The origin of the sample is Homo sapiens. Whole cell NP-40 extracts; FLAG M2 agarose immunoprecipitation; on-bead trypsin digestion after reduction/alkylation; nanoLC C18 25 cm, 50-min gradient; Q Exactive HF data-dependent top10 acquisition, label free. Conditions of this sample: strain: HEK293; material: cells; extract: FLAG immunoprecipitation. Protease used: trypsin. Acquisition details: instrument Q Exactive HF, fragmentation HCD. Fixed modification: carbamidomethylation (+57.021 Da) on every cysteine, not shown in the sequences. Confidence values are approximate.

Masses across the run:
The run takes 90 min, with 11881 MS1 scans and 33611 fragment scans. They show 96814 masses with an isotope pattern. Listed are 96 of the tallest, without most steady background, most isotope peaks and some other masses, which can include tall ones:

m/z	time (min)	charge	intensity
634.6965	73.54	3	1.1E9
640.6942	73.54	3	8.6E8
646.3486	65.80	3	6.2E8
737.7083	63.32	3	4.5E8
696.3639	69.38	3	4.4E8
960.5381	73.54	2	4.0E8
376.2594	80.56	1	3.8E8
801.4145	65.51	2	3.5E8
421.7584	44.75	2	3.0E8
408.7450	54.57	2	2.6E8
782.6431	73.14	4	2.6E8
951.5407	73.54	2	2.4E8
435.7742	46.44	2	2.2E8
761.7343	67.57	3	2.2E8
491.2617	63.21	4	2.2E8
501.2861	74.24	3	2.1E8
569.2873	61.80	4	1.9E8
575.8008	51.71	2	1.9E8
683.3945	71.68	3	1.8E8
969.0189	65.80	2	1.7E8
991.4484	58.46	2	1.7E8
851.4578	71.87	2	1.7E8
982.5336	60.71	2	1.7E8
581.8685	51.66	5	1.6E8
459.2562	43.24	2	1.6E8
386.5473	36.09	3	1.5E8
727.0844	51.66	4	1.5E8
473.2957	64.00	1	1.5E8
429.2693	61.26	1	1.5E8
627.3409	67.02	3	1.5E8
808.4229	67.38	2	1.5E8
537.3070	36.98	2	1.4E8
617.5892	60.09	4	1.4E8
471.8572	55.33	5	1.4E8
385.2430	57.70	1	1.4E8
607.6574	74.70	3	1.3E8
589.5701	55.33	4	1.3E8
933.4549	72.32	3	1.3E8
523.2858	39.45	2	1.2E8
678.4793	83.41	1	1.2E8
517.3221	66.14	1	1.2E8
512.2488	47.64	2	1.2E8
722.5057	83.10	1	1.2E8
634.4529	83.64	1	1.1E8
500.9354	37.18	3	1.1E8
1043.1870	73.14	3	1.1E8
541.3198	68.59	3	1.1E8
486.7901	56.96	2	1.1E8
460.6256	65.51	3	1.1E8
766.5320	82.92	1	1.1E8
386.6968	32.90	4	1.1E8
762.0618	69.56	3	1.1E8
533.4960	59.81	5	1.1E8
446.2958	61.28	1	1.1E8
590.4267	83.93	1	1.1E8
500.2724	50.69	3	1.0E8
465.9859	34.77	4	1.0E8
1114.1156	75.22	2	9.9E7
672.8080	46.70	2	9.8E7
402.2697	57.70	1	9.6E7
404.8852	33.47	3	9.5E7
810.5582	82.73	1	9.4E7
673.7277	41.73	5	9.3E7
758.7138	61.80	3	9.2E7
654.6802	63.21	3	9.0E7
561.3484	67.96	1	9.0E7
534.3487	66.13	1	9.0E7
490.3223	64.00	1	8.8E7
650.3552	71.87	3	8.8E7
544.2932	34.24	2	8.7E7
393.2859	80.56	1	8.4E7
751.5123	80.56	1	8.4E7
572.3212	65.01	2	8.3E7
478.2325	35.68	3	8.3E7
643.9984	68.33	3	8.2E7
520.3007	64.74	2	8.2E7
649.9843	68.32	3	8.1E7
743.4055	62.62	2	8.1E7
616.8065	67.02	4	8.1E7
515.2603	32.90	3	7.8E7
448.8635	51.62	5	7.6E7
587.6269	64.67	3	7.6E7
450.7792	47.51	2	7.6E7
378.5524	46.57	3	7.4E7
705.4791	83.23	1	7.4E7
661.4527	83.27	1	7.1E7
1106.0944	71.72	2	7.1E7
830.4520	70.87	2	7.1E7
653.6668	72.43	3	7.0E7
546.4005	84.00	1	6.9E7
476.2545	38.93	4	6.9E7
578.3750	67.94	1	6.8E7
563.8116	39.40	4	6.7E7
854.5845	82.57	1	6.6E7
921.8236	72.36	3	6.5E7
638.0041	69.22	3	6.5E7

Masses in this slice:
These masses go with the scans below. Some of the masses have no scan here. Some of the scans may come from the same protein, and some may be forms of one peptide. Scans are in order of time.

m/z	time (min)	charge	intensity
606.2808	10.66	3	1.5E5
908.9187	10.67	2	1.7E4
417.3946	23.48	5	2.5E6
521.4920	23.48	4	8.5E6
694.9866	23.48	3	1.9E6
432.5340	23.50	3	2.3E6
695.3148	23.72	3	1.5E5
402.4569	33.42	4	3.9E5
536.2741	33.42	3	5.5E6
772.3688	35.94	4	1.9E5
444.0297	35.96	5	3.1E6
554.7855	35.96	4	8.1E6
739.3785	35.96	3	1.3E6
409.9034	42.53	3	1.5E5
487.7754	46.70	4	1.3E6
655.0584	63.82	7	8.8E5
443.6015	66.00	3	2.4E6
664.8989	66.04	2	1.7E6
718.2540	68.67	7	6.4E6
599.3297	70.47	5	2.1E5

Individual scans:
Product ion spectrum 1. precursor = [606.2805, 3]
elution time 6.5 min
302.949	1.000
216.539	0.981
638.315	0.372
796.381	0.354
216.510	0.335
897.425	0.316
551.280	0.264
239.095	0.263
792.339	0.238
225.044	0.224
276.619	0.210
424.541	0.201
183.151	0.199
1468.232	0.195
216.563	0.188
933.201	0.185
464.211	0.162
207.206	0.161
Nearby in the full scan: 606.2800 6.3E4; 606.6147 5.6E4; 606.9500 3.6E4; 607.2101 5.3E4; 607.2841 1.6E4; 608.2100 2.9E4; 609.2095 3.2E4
Identified fragments:
mz,ion
551.28,y5
638.32,y6
796.38,y8
897.43,y9
792.34,b8
Proposed peptide: SRTGSESSQTGTSTTSSR
Match confidence: highly likely, 90%
From: Eukaryotic translation initiation factor 4B (EIF4B, P23588)

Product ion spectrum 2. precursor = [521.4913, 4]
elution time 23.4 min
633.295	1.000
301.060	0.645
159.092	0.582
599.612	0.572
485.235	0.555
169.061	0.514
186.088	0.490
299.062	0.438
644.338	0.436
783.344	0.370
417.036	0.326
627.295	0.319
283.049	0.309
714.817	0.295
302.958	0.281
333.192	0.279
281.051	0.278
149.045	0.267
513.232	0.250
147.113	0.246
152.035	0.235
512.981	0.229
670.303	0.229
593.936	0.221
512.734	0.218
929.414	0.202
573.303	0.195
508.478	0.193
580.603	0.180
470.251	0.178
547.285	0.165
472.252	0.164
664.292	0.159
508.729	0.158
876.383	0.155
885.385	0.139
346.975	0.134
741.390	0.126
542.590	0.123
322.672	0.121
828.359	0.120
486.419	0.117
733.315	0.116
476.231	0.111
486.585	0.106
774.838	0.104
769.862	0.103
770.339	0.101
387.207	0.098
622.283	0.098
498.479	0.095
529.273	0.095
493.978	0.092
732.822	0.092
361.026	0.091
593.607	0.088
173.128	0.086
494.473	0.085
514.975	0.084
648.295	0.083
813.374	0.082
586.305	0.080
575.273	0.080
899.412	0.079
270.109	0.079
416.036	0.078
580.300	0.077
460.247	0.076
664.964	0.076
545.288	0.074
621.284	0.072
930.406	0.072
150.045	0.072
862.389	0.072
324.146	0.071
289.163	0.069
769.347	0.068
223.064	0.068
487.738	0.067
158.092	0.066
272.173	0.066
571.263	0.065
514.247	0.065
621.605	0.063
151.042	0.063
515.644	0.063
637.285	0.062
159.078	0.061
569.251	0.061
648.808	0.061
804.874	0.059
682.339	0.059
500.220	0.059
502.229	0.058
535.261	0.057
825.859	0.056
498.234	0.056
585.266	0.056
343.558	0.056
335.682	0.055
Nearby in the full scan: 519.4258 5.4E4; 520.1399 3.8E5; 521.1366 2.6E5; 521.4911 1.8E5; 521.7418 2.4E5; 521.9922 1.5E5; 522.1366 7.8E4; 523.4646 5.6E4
Identified fragments:
mz,ion
147.11,y1
333.19,y2
470.25,y3
741.39,y5
485.24,y8^2+
571.26,y10^2+
648.30,y12^2+
769.86,y14^2+
813.37,y15^2+
542.59,y15^3+
580.60,y16^3+
599.61,y17^3+
633.30,y18^3+
186.09,b2
476.23,y8-H2O^2+
804.87,y15-NH3^2+
169.06,b2-NH3
270.11,b3-NH3
828.36,b9-NH3
158.09,a2
159.09,Imm-W
Proposed peptide: GQTGNSSRGPGDGGNRDHWK
Match confidence: almost certain, 99%
From: Eukaryotic translation initiation factor 4B (EIF4B, P23588)

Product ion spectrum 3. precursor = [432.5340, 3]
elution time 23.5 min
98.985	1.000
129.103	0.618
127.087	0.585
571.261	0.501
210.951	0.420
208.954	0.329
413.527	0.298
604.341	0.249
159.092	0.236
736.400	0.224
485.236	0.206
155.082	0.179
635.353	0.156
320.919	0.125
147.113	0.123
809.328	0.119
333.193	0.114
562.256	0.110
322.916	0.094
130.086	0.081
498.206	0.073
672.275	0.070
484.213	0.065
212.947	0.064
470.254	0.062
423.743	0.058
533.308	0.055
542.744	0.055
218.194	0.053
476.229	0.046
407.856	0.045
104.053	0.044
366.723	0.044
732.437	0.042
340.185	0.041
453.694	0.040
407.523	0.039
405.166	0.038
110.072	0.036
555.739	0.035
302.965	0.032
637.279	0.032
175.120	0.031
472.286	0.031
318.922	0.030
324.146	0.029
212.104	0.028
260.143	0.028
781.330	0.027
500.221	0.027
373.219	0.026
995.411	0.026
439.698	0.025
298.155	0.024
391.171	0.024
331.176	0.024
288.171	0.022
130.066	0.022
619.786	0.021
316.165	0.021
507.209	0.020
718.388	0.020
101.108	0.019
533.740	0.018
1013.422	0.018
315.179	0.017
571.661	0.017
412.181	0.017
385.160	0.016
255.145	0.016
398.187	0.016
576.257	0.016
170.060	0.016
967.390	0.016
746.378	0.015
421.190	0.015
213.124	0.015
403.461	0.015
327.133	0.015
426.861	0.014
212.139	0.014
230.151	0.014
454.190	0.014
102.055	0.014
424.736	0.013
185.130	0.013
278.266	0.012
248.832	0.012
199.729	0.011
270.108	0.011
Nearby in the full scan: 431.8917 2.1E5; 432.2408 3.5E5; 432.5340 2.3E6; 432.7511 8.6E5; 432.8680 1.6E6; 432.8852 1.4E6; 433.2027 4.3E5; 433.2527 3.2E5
Relative to scan 2, the neutral mass is about 787.36 Da lighter. Shared peaks include that scan's y1, y2, y3, y8^2+ and y10^2+.
Identified fragments:
mz,ion
147.11,y1
333.19,y2
470.25,y3
485.24,y8^2+
542.74,y9^2+
571.26,y10^2+
619.79,y11^2+
413.53,y11^3+
155.08,b2
212.10,b3
327.13,b4
129.10,y1-H2O
130.09,y1-NH3
316.17,y2-NH3
476.23,y8-H2O^2+
533.74,y9-H2O^2+
562.26,y10-H2O^2+
809.33,b9-NH3
405.17,b9-NH3^2+
127.09,a2
426.86,parent-NH3^3+
270.11,internal-PGD
101.11,Imm-K
110.07,Imm-H
159.09,Imm-W
Proposed peptide: GPGDGGNRDHWK
Match confidence: almost certain, 99%
From: Eukaryotic translation initiation factor 4B (EIF4B, P23588)

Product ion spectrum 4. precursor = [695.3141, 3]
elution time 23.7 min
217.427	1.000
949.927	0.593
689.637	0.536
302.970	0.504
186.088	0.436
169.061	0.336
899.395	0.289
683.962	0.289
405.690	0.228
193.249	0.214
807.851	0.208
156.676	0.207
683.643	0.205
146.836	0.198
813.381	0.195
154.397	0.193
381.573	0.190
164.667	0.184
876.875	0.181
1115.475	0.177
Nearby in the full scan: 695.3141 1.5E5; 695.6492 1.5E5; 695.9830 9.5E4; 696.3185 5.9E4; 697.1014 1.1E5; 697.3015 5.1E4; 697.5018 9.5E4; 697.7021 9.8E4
Identified fragments:
mz,ion
813.38,y15^2+
899.40,y17^2+
949.93,y18^2+
186.09,b2
1115.48,b12
807.85,b17^2+
169.06,b2-NH3
689.64,parent-NH3^3+
Proposed peptide: GQTGN[+0.9840]SSRGPGDGGNRDHWK
Match confidence: highly likely, 85%
From: Eukaryotic translation initiation factor 4B (EIF4B, P23588)

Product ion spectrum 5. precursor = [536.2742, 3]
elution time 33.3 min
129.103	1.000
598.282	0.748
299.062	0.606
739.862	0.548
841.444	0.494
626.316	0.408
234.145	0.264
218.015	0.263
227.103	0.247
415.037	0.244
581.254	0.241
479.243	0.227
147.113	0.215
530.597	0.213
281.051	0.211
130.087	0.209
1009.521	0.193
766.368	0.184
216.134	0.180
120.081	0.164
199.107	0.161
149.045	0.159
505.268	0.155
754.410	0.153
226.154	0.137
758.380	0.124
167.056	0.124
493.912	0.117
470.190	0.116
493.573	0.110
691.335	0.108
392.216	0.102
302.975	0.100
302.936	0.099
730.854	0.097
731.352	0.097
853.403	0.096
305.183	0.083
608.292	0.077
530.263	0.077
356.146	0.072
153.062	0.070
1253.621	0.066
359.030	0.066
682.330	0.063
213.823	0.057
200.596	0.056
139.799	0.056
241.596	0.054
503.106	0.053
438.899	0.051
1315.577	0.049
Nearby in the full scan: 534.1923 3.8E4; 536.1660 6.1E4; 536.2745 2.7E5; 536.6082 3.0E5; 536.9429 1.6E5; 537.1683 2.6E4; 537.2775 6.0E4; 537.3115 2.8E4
Identified fragments:
mz,ion
147.11,y1
234.15,y2
305.18,y3
392.22,y4
479.24,y5
626.32,y6
754.41,y7
841.44,y8
1009.52,y10
505.27,y10^2+
691.34,y13^2+
739.86,y14^2+
493.57,y14^3+
226.15,b2
598.28,b5
766.37,b7
853.40,b8
608.29,b11^2+
730.85,b14^2+
129.10,y1-H2O
130.09,y1-NH3
216.13,y2-H2O
682.33,y13-H2O^2+
731.35,y14-NH3^2+
581.25,b5-NH3
530.26,parent-H2O^3+
530.60,parent-NH3^3+
199.11,internal-PE-CO
227.10,internal-PE
356.15,internal-PEE
470.19,internal-PEEN
120.08,Imm-F
493.91,y14^3+ M+1
Proposed peptide: KPEENPASKFSSASK
Match confidence: almost certain, 99%
From: Eukaryotic translation initiation factor 4B (EIF4B, P23588)

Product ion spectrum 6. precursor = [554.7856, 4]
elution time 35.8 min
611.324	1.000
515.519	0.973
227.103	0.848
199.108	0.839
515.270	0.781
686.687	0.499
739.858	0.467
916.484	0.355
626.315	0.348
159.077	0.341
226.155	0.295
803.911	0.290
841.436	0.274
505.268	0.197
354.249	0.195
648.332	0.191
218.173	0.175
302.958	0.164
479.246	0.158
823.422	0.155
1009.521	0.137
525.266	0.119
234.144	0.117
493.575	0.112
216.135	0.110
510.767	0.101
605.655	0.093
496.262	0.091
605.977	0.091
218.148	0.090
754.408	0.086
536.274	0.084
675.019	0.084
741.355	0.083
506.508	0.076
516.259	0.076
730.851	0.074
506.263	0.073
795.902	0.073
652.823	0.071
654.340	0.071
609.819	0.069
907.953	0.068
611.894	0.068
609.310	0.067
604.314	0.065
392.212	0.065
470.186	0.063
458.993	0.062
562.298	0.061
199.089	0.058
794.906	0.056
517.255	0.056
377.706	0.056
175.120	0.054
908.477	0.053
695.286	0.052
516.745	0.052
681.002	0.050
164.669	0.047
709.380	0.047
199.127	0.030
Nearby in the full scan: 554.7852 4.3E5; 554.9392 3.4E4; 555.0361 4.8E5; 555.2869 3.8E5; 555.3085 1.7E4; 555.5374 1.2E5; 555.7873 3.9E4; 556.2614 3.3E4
Against scan 5, this peptide measures about 609.31 Da heavier. Shared peaks include that scan's y5, y6, y7, y8, y10, y10^2+, y14^2+ and y14^3+.
Identified fragments:
mz,ion
234.14,y2
392.21,y4
479.25,y5
626.32,y6
754.41,y7
377.71,y7^2+
841.44,y8
1009.52,y10
505.27,y10^2+
562.30,y11^2+
739.86,y14^2+
493.58,y14^3+
803.91,y15^2+
536.27,y15^3+
916.48,y17^2+
611.32,y17^3+
654.34,y18^3+
686.69,y19^3+
515.27,y19^4+
159.08,b2
652.82,b12^2+
795.90,b15^2+
216.14,y2-H2O
823.42,y8-H2O
496.26,y10-H2O^2+
730.85,y14-H2O^2+
794.91,y15-H2O^2+
907.95,y17-NH3^2+
199.11,internal-PE-CO
226.16,internal-PK
227.10,internal-PE
354.25,internal-PKK
470.19,internal-PEEN
515.52,y19^4+ M+1
Proposed peptide: SAPEPKKPEENPASKFSSASK
Match confidence: almost certain, 99%
From: Eukaryotic translation initiation factor 4B (EIF4B, P23588)

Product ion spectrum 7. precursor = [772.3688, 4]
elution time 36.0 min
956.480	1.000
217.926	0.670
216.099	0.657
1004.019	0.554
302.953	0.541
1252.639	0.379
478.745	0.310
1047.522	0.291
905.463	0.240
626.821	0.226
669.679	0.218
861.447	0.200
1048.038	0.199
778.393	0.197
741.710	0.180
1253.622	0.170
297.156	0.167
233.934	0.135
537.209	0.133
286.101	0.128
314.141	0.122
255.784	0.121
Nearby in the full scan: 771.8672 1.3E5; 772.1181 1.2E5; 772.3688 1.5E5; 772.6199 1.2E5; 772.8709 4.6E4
Identified fragments:
mz,ion
956.48,y9
478.75,y9^2+
1252.64,y12
626.82,y12^2+
861.45,y18^2+
1004.02,y21^2+
669.68,y21^3+
1047.52,y22^2+
216.10,b2
286.10,b3-NH3
297.16,internal-PAQ
Proposed peptide: SQSSDTEQQSPTSGGGKVAPAQPSEEGPGRK with an M+2 precursor
Match confidence: about even, 60%
From: Eukaryotic translation initiation factor 4B (EIF4B, P23588), if the peptide is right

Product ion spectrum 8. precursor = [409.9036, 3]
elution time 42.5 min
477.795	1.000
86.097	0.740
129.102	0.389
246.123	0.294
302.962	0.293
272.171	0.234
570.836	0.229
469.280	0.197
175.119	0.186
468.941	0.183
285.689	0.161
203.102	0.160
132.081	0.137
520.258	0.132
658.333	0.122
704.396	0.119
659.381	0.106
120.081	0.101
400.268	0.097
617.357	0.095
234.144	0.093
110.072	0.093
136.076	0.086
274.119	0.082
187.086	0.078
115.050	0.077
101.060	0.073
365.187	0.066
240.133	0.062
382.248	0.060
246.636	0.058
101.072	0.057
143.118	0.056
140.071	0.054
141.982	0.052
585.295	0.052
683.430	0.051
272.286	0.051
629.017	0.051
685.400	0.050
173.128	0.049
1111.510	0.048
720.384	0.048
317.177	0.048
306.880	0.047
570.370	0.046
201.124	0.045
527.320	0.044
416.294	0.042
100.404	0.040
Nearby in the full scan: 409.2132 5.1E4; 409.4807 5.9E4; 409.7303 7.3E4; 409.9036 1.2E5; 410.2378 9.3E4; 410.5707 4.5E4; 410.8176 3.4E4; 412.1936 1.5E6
Identified fragments:
mz,ion
175.12,y1
272.17,y2
400.27,y3
570.37,y5
285.69,y5^2+
685.40,y6
477.80,y8^2+
570.84,y9^2+
274.12,b2
658.33,b5
469.28,y8-NH3^2+
246.12,a2
86.10,Imm-L/I
Proposed peptide: SWLRDGLKPR
Match confidence: almost certain, 99%
From: Methionine--tRNA ligase, cytoplasmic (MARS1, P56192)

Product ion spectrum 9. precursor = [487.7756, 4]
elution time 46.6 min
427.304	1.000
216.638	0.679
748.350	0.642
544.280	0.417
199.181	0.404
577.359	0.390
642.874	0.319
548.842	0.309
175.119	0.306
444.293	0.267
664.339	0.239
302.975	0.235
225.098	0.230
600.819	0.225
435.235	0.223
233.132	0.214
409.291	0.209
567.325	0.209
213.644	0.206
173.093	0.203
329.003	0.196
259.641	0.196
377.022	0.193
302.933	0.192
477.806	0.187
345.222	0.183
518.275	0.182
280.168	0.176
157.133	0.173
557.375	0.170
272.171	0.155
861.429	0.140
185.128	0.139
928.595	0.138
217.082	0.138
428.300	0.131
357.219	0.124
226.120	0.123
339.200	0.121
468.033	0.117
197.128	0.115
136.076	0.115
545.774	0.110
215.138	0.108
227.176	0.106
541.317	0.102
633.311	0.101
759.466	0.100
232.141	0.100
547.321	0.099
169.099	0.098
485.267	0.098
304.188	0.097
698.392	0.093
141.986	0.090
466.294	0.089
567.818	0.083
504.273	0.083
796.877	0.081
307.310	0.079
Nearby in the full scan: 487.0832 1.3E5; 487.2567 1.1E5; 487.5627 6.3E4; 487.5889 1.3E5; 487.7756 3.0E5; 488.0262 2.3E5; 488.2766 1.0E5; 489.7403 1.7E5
Identified fragments:
mz,ion
175.12,y1
232.14,y2
345.22,y3
444.29,y4
557.38,y5
928.60,y8
548.84,y10^2+
577.36,y11^2+
642.87,y12^2+
225.10,b2
435.24,b4
664.34,b6
698.39,y13-NH3^2+
518.28,b5-H2O
259.64,b5-H2O^2+
226.12,internal-GPA
Proposed peptide: HSPLTQMGPAKDKLVIGR
Match confidence: almost certain, 99%
From: Small ribosomal subunit protein bS1m (MRPS28, Q9Y2Q9)

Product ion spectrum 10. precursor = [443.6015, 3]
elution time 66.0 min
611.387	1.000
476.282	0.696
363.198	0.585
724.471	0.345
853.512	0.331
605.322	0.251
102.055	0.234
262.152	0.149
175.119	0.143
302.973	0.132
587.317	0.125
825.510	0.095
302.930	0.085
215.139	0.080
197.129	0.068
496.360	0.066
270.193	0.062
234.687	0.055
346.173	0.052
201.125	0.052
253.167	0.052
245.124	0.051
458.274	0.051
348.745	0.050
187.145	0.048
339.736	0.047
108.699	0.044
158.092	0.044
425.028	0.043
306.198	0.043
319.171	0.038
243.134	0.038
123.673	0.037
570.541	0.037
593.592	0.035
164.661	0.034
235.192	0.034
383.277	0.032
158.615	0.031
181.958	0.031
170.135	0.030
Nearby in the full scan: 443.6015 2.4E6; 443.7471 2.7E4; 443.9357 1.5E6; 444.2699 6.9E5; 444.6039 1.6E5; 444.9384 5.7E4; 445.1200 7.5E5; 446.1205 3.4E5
Identified fragments:
mz,ion
175.12,y1
262.15,y2
363.20,y3
476.28,y4
605.32,y5
270.19,b2
383.28,b3
496.36,b4
611.39,b5
306.20,b5^2+
724.47,b6
853.51,b7
158.09,y1-NH3
245.12,y2-NH3
346.17,y3-NH3
458.27,y4-H2O
587.32,y5-H2O
253.17,b2-NH3
187.15,internal-LT-CO
197.13,internal-LT-H2O
215.14,internal-LT
243.13,internal-LE
102.06,Imm-E
Proposed peptide: LRLLDLELTSR
Match confidence: almost certain, 99%
From: Small ribosomal subunit protein bS1m (MRPS28, Q9Y2Q9)

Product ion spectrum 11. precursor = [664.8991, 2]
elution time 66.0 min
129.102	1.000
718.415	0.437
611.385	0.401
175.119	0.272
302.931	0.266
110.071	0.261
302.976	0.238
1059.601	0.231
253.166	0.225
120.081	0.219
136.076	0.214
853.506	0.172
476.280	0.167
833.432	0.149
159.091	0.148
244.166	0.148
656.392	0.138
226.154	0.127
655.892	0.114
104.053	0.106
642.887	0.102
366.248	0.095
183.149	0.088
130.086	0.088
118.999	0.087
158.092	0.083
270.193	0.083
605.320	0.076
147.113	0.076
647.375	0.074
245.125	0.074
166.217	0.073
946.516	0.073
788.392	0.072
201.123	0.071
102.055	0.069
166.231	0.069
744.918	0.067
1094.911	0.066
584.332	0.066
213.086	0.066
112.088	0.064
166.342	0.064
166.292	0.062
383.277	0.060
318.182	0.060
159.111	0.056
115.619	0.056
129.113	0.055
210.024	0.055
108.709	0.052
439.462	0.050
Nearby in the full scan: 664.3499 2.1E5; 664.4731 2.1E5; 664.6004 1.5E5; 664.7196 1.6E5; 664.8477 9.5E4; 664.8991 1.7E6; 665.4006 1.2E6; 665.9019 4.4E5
The same neutral mass as scan 10, at another charge and at about the same time. The peaks in common include scan 10's b2, b3, b5, b7, y1, y4 and y5.
Identified fragments:
mz,ion
175.12,y1
476.28,y4
605.32,y5
718.42,y6
833.43,y7
946.52,y8
1059.60,y9
270.19,b2
383.28,b3
611.39,b5
853.51,b7
158.09,y1-NH3
245.13,y2-NH3
253.17,b2-NH3
366.25,b3-NH3
655.89,parent-H2O^2+
656.39,parent-NH3^2+
102.06,Imm-E
112.09,Imm-R-NH3
129.11,Imm-R
Proposed peptide: LRLLDLELTSR
Match confidence: almost certain, 99%
From: Small ribosomal subunit protein bS1m (MRPS28, Q9Y2Q9)

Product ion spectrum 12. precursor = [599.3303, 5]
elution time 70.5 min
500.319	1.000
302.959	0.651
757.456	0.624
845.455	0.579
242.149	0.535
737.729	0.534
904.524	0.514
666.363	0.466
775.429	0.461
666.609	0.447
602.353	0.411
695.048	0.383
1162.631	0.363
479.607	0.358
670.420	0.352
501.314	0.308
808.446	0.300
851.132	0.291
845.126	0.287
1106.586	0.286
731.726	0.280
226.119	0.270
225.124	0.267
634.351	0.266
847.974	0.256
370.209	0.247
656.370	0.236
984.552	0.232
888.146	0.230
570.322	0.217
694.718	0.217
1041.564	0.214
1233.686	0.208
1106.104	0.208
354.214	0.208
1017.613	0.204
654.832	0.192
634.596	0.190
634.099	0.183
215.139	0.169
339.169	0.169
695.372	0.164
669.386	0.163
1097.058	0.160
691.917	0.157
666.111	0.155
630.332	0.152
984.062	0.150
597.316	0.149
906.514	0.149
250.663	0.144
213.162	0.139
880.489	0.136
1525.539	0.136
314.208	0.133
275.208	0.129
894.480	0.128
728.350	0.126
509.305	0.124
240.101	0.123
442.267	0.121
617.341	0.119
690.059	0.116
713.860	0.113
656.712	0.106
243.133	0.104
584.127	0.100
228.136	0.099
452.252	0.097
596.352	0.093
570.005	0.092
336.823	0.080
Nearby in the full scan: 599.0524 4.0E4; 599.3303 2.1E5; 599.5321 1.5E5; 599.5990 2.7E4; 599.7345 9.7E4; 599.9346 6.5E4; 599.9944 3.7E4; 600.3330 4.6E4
Identified fragments:
mz,ion
275.21,y2
500.32,y4
250.66,y4^2+
670.42,y6
757.46,y7
904.52,y8
1017.61,y9
509.31,y9^2+
1233.69,y11
617.34,y11^2+
847.97,y15^2+
984.06,y18^2+
656.37,y18^3+
1041.56,y19^2+
694.72,y19^3+
737.73,y20^3+
1162.63,y21^2+
775.43,y21^3+
808.45,y22^3+
851.13,y23^3+
314.21,b3
442.27,b4
570.32,b5
669.39,b6
880.49,b16^2+
242.15,y4-NH3^2+
213.16,internal-VL
215.14,internal-IE-CO
225.12,internal-IE-H2O
226.12,internal-PQ
228.14,internal-QV
243.13,internal-IE
354.21,internal-PQK
370.21,internal-LQQ
695.05,y19^3+ M+1
Proposed peptide: TVLQQVIEDGSKYGLKSELFSGLPQKK
Match confidence: almost certain, 99%
From: Probable arginine--tRNA ligase, mitochondrial (RARS2, Q5T160)

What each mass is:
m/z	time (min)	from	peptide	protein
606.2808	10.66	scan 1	SRTGSESSQTGTSTTSSR	EIF4B
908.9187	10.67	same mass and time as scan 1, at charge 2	SRTGSESSQTGTSTTSSR	EIF4B
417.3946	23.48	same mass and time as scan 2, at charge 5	GQTGNSSRGPGDGGNRDHWK	EIF4B
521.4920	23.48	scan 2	GQTGNSSRGPGDGGNRDHWK	EIF4B
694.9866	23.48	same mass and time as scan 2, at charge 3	GQTGNSSRGPGDGGNRDHWK	EIF4B
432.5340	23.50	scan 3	GPGDGGNRDHWK	EIF4B
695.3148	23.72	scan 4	GQTGN[+0.9840]SSRGPGDGGNRDHWK	EIF4B
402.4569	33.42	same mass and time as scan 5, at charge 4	KPEENPASKFSSASK	EIF4B
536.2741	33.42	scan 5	KPEENPASKFSSASK	EIF4B
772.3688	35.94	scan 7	SQSSDTEQQSPTSGGGKVAPAQPSEEGPGRK with an M+2 precursor (uncertain)	EIF4B, if the peptide is right
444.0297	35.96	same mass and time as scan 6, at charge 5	SAPEPKKPEENPASKFSSASK	EIF4B
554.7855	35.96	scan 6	SAPEPKKPEENPASKFSSASK	EIF4B
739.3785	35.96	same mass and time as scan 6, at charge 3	SAPEPKKPEENPASKFSSASK	EIF4B
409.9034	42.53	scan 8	SWLRDGLKPR	MARS1
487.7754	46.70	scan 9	HSPLTQMGPAKDKLVIGR	MRPS28
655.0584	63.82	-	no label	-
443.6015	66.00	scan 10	LRLLDLELTSR	MRPS28
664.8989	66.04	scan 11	LRLLDLELTSR	MRPS28
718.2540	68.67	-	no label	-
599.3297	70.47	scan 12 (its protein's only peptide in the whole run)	TVLQQVIEDGSKYGLKSELFSGLPQKK	RARS2 (rests on one peptide)

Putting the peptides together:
- Scans 1, 2, 3, 4, 5 and 6: 5 peptides of Eukaryotic translation initiation factor 4B (EIF4B, P23588). These scans cover residues 418-435, 538-557 and 572-592 of its 611 residues. Scan 7 may belong here too.
- Scans 9, 10 and 11: 2 peptides of Small ribosomal subunit protein bS1m (MRPS28, Q9Y2Q9). These scans cover residues 86-103 and 142-152 of its 187 residues.